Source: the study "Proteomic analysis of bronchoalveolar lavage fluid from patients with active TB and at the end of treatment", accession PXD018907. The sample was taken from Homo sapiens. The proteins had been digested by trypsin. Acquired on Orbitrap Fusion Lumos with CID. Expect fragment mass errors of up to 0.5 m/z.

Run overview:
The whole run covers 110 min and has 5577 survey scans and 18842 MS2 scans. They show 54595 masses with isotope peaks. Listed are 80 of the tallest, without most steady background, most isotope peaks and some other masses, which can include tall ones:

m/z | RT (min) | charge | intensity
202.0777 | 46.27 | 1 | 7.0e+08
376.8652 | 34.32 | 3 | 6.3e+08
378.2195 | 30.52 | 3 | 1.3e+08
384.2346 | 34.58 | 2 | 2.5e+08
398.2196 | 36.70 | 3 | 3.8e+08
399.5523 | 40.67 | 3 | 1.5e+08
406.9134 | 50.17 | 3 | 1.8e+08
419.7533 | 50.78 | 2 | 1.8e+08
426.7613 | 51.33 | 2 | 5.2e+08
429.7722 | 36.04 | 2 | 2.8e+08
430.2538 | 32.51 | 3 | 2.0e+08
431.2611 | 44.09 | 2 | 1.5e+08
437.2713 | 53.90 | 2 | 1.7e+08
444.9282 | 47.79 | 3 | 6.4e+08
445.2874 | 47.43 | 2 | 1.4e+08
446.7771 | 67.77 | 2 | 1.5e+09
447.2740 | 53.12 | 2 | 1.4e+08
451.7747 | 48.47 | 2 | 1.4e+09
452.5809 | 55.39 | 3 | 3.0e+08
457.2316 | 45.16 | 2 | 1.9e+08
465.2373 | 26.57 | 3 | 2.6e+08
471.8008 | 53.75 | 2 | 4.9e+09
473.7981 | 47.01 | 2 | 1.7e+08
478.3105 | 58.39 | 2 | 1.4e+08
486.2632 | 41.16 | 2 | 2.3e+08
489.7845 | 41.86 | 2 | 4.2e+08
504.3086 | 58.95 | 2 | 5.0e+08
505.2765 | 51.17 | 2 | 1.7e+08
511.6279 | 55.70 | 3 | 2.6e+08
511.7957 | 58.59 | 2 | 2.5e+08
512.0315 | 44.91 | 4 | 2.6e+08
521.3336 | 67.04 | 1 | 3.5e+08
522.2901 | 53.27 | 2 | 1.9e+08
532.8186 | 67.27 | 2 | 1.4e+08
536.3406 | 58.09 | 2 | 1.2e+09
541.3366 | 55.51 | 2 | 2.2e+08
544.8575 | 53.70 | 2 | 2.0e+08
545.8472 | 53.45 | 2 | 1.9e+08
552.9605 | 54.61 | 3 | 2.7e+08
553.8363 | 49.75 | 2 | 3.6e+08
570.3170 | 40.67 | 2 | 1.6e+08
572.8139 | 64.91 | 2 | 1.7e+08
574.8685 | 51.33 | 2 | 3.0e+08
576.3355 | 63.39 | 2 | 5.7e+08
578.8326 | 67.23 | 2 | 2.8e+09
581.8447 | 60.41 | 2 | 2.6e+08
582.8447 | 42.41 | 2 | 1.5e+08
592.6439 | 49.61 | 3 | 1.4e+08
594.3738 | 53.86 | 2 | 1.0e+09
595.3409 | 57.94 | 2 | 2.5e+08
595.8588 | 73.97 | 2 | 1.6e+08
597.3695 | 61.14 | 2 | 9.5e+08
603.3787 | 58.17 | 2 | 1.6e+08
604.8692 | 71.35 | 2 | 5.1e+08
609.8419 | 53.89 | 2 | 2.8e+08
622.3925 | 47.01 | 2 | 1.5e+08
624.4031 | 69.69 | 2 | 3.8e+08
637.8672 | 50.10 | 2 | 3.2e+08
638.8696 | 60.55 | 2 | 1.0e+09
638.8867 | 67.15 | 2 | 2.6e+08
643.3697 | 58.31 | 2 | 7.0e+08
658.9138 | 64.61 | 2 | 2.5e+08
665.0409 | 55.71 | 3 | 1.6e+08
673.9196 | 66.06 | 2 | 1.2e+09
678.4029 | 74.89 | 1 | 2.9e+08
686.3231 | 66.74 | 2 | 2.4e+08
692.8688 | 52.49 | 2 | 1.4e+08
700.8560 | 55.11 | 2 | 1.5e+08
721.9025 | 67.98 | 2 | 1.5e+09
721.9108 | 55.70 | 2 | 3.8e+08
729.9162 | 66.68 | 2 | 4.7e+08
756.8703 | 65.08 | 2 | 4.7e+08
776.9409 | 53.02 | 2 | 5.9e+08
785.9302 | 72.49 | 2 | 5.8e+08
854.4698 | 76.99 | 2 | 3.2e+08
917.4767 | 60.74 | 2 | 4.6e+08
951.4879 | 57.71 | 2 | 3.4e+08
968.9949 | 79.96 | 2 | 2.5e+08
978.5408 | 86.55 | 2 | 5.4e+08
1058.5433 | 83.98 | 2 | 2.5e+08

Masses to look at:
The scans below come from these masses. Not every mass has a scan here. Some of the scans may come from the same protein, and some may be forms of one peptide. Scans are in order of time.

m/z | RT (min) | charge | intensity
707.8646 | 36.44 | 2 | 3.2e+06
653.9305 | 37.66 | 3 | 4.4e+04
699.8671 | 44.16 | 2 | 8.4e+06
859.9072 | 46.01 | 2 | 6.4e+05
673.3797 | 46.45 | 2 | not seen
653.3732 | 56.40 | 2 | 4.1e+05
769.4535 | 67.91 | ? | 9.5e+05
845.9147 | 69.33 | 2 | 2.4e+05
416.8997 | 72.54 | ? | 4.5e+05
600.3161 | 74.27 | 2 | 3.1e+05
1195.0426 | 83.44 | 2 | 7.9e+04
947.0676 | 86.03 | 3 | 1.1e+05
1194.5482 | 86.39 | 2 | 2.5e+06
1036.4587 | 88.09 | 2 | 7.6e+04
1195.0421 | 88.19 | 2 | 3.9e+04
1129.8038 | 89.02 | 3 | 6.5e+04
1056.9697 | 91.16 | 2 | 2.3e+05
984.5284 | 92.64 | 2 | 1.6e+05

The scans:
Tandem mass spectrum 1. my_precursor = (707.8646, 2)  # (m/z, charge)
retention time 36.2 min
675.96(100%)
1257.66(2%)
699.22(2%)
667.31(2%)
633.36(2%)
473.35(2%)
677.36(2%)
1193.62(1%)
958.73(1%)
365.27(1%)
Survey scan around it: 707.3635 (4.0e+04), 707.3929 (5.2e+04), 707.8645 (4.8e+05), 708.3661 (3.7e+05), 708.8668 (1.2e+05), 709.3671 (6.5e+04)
Peptide call: [+229.1629]-YM[+15.9949]QNC[+57.0215]PK[+229.1629]
Estimated probability: 90%
Assigned peaks: 473.35 y2, 633.36 y3, 365.27 a1

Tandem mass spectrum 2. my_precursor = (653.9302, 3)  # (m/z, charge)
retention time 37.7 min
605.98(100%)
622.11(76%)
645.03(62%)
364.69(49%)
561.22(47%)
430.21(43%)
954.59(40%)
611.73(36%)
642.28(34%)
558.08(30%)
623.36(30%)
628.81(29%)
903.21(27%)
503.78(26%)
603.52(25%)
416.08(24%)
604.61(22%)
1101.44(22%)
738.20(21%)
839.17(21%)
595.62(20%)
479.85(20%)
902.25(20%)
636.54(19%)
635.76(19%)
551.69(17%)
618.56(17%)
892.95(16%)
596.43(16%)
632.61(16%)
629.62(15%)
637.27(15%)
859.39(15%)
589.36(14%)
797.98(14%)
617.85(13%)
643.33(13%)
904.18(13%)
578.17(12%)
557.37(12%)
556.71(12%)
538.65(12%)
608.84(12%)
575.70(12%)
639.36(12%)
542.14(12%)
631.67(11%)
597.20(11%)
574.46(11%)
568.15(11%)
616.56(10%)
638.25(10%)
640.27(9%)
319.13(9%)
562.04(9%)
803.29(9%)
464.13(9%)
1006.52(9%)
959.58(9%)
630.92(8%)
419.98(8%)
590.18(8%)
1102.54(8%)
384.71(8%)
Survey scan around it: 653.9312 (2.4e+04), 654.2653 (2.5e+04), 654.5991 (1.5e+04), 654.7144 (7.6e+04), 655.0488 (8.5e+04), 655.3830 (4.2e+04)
Peptide call: [+229.1629]-HSNC[+57.0215]MFDTC[+57.0215]NC[+57.0215]ER
Estimated probability: 99%
Assigned peaks: 464.13 y3, 578.17 y4, 738.20 y5, 839.17 y6, 954.59 y7, 1101.44 y8, 568.15 b3, 364.69 b4++, 859.39 b5, 430.21 b5++, 1006.52 b6, 503.78 b6++, 561.22 b7++, 611.73 b8++, 1102.54 y8 isotope

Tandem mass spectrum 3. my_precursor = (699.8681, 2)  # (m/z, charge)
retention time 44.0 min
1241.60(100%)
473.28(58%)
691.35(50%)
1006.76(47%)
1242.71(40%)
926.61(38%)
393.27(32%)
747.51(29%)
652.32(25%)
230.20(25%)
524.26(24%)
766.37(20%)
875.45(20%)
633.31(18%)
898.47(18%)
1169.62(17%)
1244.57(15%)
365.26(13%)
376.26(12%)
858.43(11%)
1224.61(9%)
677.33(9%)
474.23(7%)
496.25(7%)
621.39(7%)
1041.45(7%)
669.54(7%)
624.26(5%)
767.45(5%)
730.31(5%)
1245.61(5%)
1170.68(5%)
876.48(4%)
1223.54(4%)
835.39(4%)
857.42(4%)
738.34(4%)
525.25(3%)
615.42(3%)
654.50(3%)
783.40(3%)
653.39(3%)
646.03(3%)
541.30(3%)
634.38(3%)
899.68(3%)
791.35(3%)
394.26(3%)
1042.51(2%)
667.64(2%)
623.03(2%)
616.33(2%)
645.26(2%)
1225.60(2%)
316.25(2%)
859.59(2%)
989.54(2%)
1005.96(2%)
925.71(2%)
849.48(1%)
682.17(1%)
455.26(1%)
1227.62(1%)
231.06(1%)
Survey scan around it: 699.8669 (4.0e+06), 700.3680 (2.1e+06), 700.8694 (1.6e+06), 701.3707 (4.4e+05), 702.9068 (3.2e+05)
Peptide call: [+229.1629]-YMQNC[+57.0215]PK[+229.1629]
Estimated probability: 99%
Assigned peaks: 376.26 y1, 473.28 y2, 633.31 y3, 747.51 y4, 875.45 y5, 393.27 b1, 524.26 b2, 652.32 b3, 766.37 b4, 455.26 y2-H2O, 615.42 y3-H2O, 730.31 y4-NH3, 857.42 y5-H2O, 858.43 y5-NH3, 365.26 a1, 496.25 a2, 624.26 a3, 738.34 a4, 898.47 a5, 394.26 b1 isotope, 474.23 y2 isotope, 525.25 b2 isotope, 653.39 b3 isotope, 767.45 b4 isotope, 859.59 y5-NH3 isotope, 876.48 y5 isotope

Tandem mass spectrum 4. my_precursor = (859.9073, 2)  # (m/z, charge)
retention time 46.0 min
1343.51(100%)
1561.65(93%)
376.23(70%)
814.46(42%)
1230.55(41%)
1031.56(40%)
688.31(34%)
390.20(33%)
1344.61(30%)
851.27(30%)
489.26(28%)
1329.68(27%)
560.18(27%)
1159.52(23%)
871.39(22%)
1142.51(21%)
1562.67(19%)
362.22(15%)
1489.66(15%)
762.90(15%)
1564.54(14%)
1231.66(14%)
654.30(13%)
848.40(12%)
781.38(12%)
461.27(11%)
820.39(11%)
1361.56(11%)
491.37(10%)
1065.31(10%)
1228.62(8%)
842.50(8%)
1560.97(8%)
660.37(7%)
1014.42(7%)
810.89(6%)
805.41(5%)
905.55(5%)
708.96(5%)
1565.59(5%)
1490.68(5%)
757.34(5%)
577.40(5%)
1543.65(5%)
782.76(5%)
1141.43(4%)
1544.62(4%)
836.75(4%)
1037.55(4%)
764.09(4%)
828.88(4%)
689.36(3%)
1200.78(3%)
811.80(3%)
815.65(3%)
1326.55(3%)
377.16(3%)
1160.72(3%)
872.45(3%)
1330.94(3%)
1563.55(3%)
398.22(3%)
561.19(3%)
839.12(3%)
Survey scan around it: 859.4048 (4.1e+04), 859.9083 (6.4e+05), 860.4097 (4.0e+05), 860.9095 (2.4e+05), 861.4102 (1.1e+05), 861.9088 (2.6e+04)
Peptide call: [+229.1629]-C[+57.0215]VAQC[+57.0215]GC[+57.0215]YDK[+229.1629]
Estimated probability: 99%
Assigned peaks: 376.23 y1, 491.37 y2, 654.30 y3, 814.46 y4, 871.39 y5, 1031.56 y6, 1159.52 y7, 1230.55 y8, 1329.68 y9, 390.20 b1, 489.26 b2, 560.18 b3, 688.31 b4, 848.40 b5, 905.55 b6, 1065.31 b7, 1228.62 b8, 1343.51 b9, 1014.42 y6-NH3, 1141.43 y7-H2O, 1142.51 y7-NH3, 1326.55 b9-NH3, 362.22 a1, 461.27 a2, 660.37 a4, 820.39 a5, 377.16 y1 isotope, 561.19 b3 isotope, 689.36 b4 isotope, 815.65 y4 isotope, 872.45 y5 isotope, 1160.72 y7 isotope, 1231.66 y8 isotope, 1344.61 b9 isotope

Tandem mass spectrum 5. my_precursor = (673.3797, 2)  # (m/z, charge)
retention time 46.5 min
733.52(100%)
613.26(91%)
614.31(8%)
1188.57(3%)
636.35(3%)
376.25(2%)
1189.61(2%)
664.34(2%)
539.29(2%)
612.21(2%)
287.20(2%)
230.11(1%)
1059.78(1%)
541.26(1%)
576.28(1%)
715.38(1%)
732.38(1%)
Peptide call: [+229.1629]-GPGGDPPYK[+229.1629]
Estimated probability: 99%
Assigned peaks: 376.25 y1, 539.29 y2, 636.35 y3, 733.52 y4, 287.20 b1, 613.26 b5, 614.31 b5 isotope

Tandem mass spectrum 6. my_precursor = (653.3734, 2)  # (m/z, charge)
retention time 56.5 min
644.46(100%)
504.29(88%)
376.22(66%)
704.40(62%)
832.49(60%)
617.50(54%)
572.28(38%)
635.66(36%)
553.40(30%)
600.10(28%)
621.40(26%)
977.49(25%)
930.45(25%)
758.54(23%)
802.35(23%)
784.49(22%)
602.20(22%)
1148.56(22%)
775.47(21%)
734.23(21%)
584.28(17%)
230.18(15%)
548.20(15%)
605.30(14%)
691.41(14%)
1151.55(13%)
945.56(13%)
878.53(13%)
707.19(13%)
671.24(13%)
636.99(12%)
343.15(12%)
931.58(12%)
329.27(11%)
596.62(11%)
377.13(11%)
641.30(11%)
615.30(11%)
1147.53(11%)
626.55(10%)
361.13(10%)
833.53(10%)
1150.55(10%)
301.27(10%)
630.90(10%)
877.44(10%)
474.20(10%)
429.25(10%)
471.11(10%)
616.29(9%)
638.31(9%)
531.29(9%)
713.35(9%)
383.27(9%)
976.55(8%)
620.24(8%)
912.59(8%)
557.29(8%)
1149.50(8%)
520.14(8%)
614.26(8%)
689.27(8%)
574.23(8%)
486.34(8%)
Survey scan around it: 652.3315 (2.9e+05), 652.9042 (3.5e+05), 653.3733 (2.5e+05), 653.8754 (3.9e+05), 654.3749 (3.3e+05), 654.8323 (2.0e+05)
Peptide call: LSC[+57.0215]LGASLQK[+229.1629]
Estimated probability: 99%
Assigned peaks: 376.22 y1, 504.29 y2, 617.50 y3, 704.40 y4, 775.47 y5, 832.49 y6, 945.56 y7, 553.40 y8++, 361.13 b3, 474.20 b4, 531.29 b5, 602.20 b6, 689.27 b7, 802.35 b8, 930.45 b9, 486.34 y2-H2O, 343.15 b3-H2O, 584.28 b6-H2O, 671.24 b7-H2O, 574.23 a6, 644.46 prec-H2O++, 377.13 y1 isotope, 833.53 y6 isotope, 931.58 b9 isotope

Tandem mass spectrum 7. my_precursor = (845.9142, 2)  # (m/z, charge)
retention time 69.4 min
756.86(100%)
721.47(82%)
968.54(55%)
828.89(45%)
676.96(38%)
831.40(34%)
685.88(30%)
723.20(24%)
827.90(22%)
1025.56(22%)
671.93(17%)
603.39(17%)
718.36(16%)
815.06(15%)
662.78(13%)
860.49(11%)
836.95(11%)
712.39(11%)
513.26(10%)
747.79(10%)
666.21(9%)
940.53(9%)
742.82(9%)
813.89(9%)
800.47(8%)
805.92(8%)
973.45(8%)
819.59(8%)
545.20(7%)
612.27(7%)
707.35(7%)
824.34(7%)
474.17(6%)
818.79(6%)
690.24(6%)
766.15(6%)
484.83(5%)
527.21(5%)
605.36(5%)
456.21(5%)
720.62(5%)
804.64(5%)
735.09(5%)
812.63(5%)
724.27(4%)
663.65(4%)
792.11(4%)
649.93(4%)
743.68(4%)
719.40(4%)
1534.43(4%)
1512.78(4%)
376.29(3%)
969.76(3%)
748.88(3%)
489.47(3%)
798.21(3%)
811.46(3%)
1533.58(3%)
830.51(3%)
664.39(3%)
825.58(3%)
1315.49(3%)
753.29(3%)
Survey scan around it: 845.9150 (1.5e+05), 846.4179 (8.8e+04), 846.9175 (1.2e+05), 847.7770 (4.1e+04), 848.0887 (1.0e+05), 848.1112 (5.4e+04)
Peptide call: [+229.1629]-QC[+57.0215]SILHGPTFAAC[+57.0215]
Estimated probability: 99%
Assigned peaks: 666.21 y6, 723.20 y7, 860.49 y8, 973.45 y9, 605.36 b3, 718.36 b4, 831.40 b5, 968.54 b6, 1025.56 b7, 513.26 b7++, 685.88 b10++, 721.47 b11++, 1512.78 b12, 756.86 b12++, 1315.49 y12-H2O, 603.39 b9-H2O++, 676.96 b10-H2O++, 712.39 b11-H2O++, 940.53 a6, 836.95 prec-H2O++, 719.40 b4 isotope, 724.27 y7 isotope

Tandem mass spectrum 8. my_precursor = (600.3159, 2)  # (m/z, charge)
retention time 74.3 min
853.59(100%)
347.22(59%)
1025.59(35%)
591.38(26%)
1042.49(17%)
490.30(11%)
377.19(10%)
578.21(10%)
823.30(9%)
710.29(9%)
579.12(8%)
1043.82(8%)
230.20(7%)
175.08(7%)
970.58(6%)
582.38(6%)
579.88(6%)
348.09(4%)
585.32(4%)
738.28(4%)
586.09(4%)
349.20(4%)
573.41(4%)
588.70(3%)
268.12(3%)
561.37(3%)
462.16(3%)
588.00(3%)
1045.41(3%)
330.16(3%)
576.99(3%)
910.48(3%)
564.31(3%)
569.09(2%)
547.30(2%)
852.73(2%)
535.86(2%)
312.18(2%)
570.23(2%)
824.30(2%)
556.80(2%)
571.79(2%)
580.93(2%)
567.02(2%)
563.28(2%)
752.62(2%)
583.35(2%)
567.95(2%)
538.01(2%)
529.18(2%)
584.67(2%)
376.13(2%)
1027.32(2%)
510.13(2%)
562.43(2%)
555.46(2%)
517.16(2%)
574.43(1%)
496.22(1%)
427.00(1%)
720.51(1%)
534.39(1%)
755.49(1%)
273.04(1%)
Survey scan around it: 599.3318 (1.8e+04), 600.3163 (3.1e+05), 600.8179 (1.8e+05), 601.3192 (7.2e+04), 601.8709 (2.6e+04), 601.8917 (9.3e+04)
Peptide call: [+229.1629]-FITFDGDR
Estimated probability: 99%
Assigned peaks: 175.08 y1, 347.22 y3, 710.29 y6, 823.30 y7, 377.19 b1, 490.30 b2, 738.28 b4, 853.59 b5, 910.48 b6, 1025.59 b7, 330.16 y3-NH3, 573.41 b3-H2O, 574.43 b3-H2O isotope, 824.30 y7 isotope

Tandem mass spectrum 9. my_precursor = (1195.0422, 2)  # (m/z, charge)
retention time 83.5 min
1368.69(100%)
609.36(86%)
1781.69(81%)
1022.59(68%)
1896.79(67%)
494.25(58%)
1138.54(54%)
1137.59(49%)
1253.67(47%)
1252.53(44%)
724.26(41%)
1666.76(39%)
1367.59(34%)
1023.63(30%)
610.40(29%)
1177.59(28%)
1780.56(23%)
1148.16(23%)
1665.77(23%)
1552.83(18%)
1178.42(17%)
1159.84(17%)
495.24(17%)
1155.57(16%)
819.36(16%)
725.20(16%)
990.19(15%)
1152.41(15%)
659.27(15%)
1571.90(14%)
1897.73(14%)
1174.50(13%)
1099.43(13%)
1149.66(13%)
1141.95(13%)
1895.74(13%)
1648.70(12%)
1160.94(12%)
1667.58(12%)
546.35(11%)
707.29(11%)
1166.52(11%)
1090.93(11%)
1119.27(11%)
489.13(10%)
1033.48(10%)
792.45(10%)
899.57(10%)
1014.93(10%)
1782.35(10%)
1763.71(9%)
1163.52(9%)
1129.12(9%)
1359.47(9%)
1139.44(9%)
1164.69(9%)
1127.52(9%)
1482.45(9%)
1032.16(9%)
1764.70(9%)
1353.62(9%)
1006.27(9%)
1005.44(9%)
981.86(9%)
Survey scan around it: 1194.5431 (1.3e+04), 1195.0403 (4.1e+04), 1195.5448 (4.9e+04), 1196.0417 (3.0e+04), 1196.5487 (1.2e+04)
Peptide call: [+229.1629]-VC[+57.0215]GLC[+57.0215]GNFDDNAIN[+0.9840]DFATR
Estimated probability: 99%
Assigned peaks: 494.25 y4, 609.36 y5, 724.26 y6, 1022.59 y9, 1252.53 y11, 489.13 b2, 546.35 b3, 659.27 b4, 819.36 b5, 1367.59 b10, 1665.77 b13, 1895.74 b15, 707.29 y6-NH3, 1005.44 y9-NH3, 1648.70 b13-NH3, 1763.71 b14-NH3, 1137.59 y10 or b8, 495.24 y4 isotope, 610.40 y5 isotope, 725.20 y6 isotope, 1023.63 y9 isotope, 1764.70 b14-NH3 isotope

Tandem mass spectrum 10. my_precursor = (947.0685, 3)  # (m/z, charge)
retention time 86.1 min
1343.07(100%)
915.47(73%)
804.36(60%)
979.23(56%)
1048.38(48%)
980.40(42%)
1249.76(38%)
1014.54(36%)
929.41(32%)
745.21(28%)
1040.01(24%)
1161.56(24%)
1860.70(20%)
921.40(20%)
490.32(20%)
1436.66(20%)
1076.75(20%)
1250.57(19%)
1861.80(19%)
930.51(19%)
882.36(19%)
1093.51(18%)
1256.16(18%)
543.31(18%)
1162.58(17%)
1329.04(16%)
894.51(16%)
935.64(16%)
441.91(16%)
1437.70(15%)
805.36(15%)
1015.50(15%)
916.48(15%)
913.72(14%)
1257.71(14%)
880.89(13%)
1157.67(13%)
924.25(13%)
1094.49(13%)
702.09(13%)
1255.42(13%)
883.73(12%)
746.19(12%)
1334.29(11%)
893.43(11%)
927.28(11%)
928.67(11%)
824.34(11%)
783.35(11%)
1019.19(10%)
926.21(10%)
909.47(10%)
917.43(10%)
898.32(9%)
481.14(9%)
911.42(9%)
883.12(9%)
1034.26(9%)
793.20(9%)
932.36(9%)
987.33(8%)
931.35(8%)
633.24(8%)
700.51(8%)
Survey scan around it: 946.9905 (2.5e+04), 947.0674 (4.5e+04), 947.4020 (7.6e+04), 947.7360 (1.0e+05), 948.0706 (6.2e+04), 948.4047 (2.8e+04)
Peptide call: [+229.1629]-TPDTC[+57.0215]PLFC[+57.0215]DFYNPHGGC[+57.0215]EWH
Estimated probability: 99%
Assigned peaks: 745.21 y6, 882.36 y7, 441.91 y7++, 490.32 y8++, 1093.51 y9, 913.72 y14++, 1255.42 y20++, 543.31 b3, 804.36 b5, 1014.54 b7, 1161.56 b8, 1436.66 b10, 1860.70 b13, 1048.38 b15++, 1076.75 b16++, 1249.76 b19++, 783.35 b11-H2O++, 979.23 y8 or b14++, 746.19 y6 isotope, 805.36 b5 isotope, 1015.50 b7 isotope, 1094.49 y9 isotope, 1162.58 b8 isotope, 1437.70 b10 isotope, 1861.80 b13 isotope

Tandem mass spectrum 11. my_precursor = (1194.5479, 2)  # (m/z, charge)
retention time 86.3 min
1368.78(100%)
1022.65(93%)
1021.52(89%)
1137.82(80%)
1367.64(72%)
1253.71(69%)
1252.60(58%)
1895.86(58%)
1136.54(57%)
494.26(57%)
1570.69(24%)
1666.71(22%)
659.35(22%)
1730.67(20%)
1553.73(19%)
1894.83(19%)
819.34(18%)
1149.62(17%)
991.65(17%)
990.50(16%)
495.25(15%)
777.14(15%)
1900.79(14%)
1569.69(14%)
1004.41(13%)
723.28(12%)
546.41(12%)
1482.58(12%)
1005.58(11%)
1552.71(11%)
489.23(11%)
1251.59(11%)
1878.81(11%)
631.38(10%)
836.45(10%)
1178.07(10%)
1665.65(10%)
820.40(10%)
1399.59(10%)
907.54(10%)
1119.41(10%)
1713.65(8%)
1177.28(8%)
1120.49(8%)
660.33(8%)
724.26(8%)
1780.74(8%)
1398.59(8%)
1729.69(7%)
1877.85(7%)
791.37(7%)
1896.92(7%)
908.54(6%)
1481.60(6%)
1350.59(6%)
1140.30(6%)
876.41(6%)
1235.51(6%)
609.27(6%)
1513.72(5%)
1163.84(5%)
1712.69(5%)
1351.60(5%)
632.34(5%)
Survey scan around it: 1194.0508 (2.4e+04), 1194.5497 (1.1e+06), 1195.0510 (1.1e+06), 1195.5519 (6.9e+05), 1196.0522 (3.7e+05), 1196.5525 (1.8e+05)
Against scan 9, the neutral mass is about 0.99 Da lighter. Recurring here: that scan's b2, b3, b4, b5, b10, b13, y4 and y5.
Peptide call: [+229.1629]-VC[+57.0215]GLC[+57.0215]GNFDDNAINDFATR
Estimated probability: 99%
Assigned peaks: 494.26 y4, 609.27 y5, 723.28 y6, 836.45 y7, 907.54 y8, 1021.52 y9, 1136.54 y10, 1251.59 y11, 1398.59 y12, 1569.69 y14, 1729.69 y15, 489.23 b2, 546.41 b3, 659.35 b4, 819.34 b5, 876.41 b6, 990.50 b7, 1252.60 b9, 1367.64 b10, 1481.60 b11, 1552.71 b12, 1665.65 b13, 1894.83 b15, 1004.41 y9-NH3, 1712.69 y15-NH3, 1235.51 b9-NH3, 1350.59 b10-NH3, 1877.85 b15-NH3, 631.38 a4, 791.37 a5, 1119.41 b8-H2O or y10-NH3, 495.25 y4 isotope, 660.33 b4 isotope, 820.40 b5 isotope, 908.54 y8 isotope, 1351.60 b10-NH3 isotope

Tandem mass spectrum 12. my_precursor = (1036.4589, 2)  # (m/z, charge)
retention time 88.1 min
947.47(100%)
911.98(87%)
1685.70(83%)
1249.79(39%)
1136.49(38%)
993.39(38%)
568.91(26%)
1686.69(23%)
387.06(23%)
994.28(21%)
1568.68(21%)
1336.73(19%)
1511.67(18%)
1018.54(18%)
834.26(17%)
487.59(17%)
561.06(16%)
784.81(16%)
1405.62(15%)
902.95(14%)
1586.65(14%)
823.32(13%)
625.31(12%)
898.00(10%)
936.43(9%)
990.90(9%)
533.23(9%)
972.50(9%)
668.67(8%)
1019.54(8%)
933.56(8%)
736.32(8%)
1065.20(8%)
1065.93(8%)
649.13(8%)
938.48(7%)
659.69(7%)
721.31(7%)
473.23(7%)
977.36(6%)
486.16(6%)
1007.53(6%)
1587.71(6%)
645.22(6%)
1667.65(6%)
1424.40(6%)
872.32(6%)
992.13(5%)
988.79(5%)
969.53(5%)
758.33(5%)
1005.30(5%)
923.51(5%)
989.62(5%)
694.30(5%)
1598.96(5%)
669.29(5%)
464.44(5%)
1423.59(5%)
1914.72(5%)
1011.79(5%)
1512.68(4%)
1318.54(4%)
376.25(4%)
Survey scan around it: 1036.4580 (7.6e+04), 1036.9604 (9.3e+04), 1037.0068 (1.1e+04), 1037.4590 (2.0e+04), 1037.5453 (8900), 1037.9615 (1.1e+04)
Peptide call: [+229.1629]-SEDC[+57.0215]LC[+57.0215]AALSSYVHAC[+57.0215]
Estimated probability: 99%
Assigned peaks: 387.06 y3, 486.16 y4, 649.13 y5, 736.32 y6, 823.32 y7, 936.43 y8, 1007.53 y9, 1511.67 y13, 561.06 b3, 721.31 b4, 834.26 b5, 1065.20 b7, 1136.49 b8, 1249.79 b9, 1336.73 b10, 1423.59 b11, 1586.65 b12, 1685.70 b13, 911.98 b14++, 947.47 b15++, 977.36 b6-NH3, 1318.54 b10-H2O, 1405.62 b11-H2O, 1568.68 b12-H2O, 1667.65 b13-H2O, 533.23 a3, 1512.68 y13 isotope, 1587.71 b12 isotope, 1686.69 b13 isotope

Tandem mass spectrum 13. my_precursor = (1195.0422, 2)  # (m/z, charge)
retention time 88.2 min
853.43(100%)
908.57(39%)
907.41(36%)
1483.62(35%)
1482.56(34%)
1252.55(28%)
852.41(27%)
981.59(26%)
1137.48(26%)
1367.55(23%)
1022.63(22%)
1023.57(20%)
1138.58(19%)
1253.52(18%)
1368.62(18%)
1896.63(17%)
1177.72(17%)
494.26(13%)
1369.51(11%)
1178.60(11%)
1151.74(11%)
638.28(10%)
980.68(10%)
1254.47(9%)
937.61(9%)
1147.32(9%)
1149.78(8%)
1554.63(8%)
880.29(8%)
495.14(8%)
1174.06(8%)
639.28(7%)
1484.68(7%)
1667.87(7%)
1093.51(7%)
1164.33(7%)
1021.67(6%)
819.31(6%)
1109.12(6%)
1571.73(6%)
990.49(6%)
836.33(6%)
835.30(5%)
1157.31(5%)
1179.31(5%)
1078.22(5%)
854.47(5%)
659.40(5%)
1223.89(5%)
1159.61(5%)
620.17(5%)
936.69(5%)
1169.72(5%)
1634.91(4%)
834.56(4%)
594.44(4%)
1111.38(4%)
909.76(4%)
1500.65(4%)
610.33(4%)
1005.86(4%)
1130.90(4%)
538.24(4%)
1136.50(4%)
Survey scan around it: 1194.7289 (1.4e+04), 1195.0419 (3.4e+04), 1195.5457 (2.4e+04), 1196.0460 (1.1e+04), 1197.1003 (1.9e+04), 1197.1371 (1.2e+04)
The same precursor as scan 9, but 5 min later. A modification may sit on another residue here, which would move the fragments between the two sites. Shared peaks include scan 9's b4, b10 and y4.
Peptide call: [+229.1629]-VC[+57.0215]GLC[+57.0215]GNFDDN[+0.9840]AINDFATR
Estimated probability: 98%
Assigned peaks: 494.26 y4, 836.33 y7, 907.41 y8, 659.40 b4, 990.49 b7, 1367.55 b10, 1482.56 b11, 1022.63 y9 or y18-NH3++, 1137.48 b8 or y10, 1252.55 y11 or b9, 1368.62 b10 isotope, 1483.62 b11 isotope

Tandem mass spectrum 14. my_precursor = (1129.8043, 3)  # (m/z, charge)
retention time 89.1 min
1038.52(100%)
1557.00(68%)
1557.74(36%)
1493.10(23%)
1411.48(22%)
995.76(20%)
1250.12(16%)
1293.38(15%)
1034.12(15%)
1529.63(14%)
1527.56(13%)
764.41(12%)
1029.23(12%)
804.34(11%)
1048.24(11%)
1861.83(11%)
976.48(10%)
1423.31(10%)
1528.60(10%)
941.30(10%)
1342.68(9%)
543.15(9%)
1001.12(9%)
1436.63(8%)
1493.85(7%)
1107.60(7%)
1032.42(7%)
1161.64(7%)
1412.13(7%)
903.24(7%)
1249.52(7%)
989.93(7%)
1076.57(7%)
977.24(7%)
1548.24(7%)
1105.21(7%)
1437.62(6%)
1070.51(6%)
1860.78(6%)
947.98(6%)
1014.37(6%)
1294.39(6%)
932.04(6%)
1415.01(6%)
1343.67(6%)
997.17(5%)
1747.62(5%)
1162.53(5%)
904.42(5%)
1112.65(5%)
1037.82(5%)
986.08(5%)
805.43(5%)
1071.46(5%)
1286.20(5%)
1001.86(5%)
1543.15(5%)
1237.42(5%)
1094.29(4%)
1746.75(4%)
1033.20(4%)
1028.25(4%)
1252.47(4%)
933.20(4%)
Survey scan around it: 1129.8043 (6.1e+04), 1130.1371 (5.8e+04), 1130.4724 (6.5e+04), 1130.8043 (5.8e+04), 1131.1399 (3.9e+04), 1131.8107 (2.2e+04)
Against scan 10, the neutral mass is about 548.21 Da heavier. Shared peaks include that scan's b3, b5, b8, b10, b13, b15++, b16++ and b19++. Shifted by that mass, divided by the ion's charge: that scan's y6 to 1293.38 (y10 here), y8++ to 764.41 (y12++ here).
Peptide call: [+229.1629]-TPDTC[+57.0215]PLFC[+57.0215]DFYNPHGGC[+57.0215]EWHYQPC[+57.0215]
Estimated probability: 99%
Assigned peaks: 1293.38 y10, 1527.56 y12, 764.41 y12++, 976.48 y15++, 1034.12 y16++, 1423.31 y22++, 543.15 b3, 804.34 b5, 1161.64 b8, 1436.63 b10, 1746.75 b12, 1860.78 b13, 1048.24 b15++, 1076.57 b16++, 1249.52 b19++, 1342.68 b20++, 1411.48 b21++, 941.30 b21+++, 1493.10 b22++, 995.76 b22+++, 1557.00 b23++, 1038.52 b23+++, 805.43 b5 isotope, 1162.53 b8 isotope, 1294.39 y10 isotope, 1437.62 b10 isotope, 1528.60 y12 isotope, 1747.62 b12 isotope

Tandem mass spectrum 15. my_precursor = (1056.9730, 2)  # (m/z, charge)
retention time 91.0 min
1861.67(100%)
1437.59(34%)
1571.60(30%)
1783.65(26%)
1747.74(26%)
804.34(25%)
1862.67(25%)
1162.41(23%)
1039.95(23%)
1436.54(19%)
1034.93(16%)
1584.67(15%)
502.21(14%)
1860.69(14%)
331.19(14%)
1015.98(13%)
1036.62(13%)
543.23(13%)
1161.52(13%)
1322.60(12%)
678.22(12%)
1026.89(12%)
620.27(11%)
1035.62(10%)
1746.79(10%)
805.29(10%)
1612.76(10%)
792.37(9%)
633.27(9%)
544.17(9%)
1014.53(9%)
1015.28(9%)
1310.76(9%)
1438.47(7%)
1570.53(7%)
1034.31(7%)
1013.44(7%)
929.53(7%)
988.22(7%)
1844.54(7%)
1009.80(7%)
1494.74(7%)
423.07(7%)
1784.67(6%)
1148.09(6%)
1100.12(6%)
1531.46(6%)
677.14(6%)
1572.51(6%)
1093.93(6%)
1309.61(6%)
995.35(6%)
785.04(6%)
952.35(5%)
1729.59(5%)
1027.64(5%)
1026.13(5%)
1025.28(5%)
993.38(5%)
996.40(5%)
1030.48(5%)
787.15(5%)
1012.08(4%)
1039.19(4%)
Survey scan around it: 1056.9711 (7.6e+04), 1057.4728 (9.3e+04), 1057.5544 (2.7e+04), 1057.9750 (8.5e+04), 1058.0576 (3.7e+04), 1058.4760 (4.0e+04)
Against scan 10, the neutral mass is about 726.25 Da lighter. Shared peaks include that scan's b3, b5, b7, b8, b10 and b13.
Peptide call: [+229.1629]-TPDTC[+57.0215]PLFC[+57.0215]DFYNPH
Estimated probability: 90%
Assigned peaks: 677.14 y5, 792.37 y6, 952.35 y7, 1309.61 y10, 1570.53 y12, 331.19 b1, 543.23 b3, 804.34 b5, 1014.53 b7, 1161.52 b8, 1436.54 b10, 1746.79 b12, 1860.69 b13, 805.29 b5 isotope

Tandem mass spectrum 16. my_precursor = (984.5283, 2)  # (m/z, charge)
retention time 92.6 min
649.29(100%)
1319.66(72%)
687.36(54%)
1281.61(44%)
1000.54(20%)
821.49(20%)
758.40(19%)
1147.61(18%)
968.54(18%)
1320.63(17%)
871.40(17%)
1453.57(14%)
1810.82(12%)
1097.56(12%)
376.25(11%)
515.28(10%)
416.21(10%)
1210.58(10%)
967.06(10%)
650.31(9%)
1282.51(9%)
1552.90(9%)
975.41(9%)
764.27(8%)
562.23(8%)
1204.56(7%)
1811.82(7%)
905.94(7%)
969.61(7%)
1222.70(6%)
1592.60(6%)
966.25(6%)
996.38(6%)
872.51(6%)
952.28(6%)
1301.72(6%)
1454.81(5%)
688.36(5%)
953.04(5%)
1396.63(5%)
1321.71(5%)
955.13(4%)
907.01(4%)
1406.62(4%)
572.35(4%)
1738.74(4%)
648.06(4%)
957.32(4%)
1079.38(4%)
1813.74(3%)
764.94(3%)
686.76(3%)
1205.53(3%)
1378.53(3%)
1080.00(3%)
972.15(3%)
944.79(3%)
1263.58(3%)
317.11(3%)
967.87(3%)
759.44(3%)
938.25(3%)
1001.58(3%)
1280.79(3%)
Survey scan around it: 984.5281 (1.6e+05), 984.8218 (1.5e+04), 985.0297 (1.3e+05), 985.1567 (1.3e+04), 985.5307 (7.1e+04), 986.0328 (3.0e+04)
Peptide call: [+229.1629]-SVVGDALEFGN[+0.9840]SWK[+229.1629]
Estimated probability: 99%
Assigned peaks: 376.25 y1, 562.23 y2, 649.29 y3, 764.27 y4, 821.49 y5, 968.54 y6, 1097.56 y7, 1210.58 y8, 1281.61 y9, 1396.63 y10, 1453.57 y11, 1552.90 y12, 317.11 b1, 416.21 b2, 515.28 b3, 572.35 b4, 687.36 b5, 758.40 b6, 871.40 b7, 1000.54 b8, 1147.61 b9, 1204.56 b10, 1319.66 b11, 1406.62 b12, 1263.58 y9-H2O, 1301.72 b11-H2O, 975.41 prec-H2O++, 650.31 y3 isotope, 688.36 b5 isotope, 759.44 b6 isotope, 872.51 b7 isotope, 969.61 y6 isotope, 1001.58 b8 isotope, 1205.53 b10 isotope, 1282.51 y9 isotope, 1320.63 b11 isotope

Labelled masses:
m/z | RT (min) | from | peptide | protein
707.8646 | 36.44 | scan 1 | [+229.1629]-YM[+15.9949]QNC[+57.0215]PK[+229.1629] | MUC5B
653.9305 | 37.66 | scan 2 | [+229.1629]-HSNC[+57.0215]MFDTC[+57.0215]NC[+57.0215]ER | MUC5B
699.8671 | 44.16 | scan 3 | [+229.1629]-YMQNC[+57.0215]PK[+229.1629] | MUC5B
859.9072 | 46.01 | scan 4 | [+229.1629]-C[+57.0215]VAQC[+57.0215]GC[+57.0215]YDK[+229.1629] | MUC5B
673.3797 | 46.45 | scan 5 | [+229.1629]-GPGGDPPYK[+229.1629] | MUC5B
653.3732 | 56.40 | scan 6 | LSC[+57.0215]LGASLQK[+229.1629] | MUC5B
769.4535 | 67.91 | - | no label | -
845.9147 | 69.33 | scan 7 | [+229.1629]-QC[+57.0215]SILHGPTFAAC[+57.0215] | MUC5B (or a close relative)
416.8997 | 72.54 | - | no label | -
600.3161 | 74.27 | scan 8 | [+229.1629]-FITFDGDR | MUC5B
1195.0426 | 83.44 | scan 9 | [+229.1629]-VC[+57.0215]GLC[+57.0215]GNFDDNAIN[+0.9840]DFATR | MUC5B
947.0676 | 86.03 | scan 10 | [+229.1629]-TPDTC[+57.0215]PLFC[+57.0215]DFYNPHGGC[+57.0215]EWH | MUC5B
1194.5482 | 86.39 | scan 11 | [+229.1629]-VC[+57.0215]GLC[+57.0215]GNFDDNAINDFATR | MUC5B
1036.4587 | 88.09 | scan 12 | [+229.1629]-SEDC[+57.0215]LC[+57.0215]AALSSYVHAC[+57.0215] | MUC5B (or a close relative)
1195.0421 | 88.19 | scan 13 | [+229.1629]-VC[+57.0215]GLC[+57.0215]GNFDDN[+0.9840]AINDFATR | MUC5B
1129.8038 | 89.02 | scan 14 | [+229.1629]-TPDTC[+57.0215]PLFC[+57.0215]DFYNPHGGC[+57.0215]EWHYQPC[+57.0215] | MUC5B
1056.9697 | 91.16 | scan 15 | [+229.1629]-TPDTC[+57.0215]PLFC[+57.0215]DFYNPH | MUC5B
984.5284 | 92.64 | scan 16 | [+229.1629]-SVVGDALEFGN[+0.9840]SWK[+229.1629] | MUC5B

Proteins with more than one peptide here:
- Scans 1, 2, 3, 4, 5, 6, 7, 8, 9, 10, 11, 12, 13, 14, 15 and 16: 13 peptides of Mucin-5B (MUC5B, Q9HC84). These scans cover residues 645-673, 691-697, 781-790, 903-910, 977-985, 1022-1040, 1043-1056, 1084-1096, 1147-1171 and 1214-1223 of its 5762 residues. 2 of the peptides could also come from a close relative.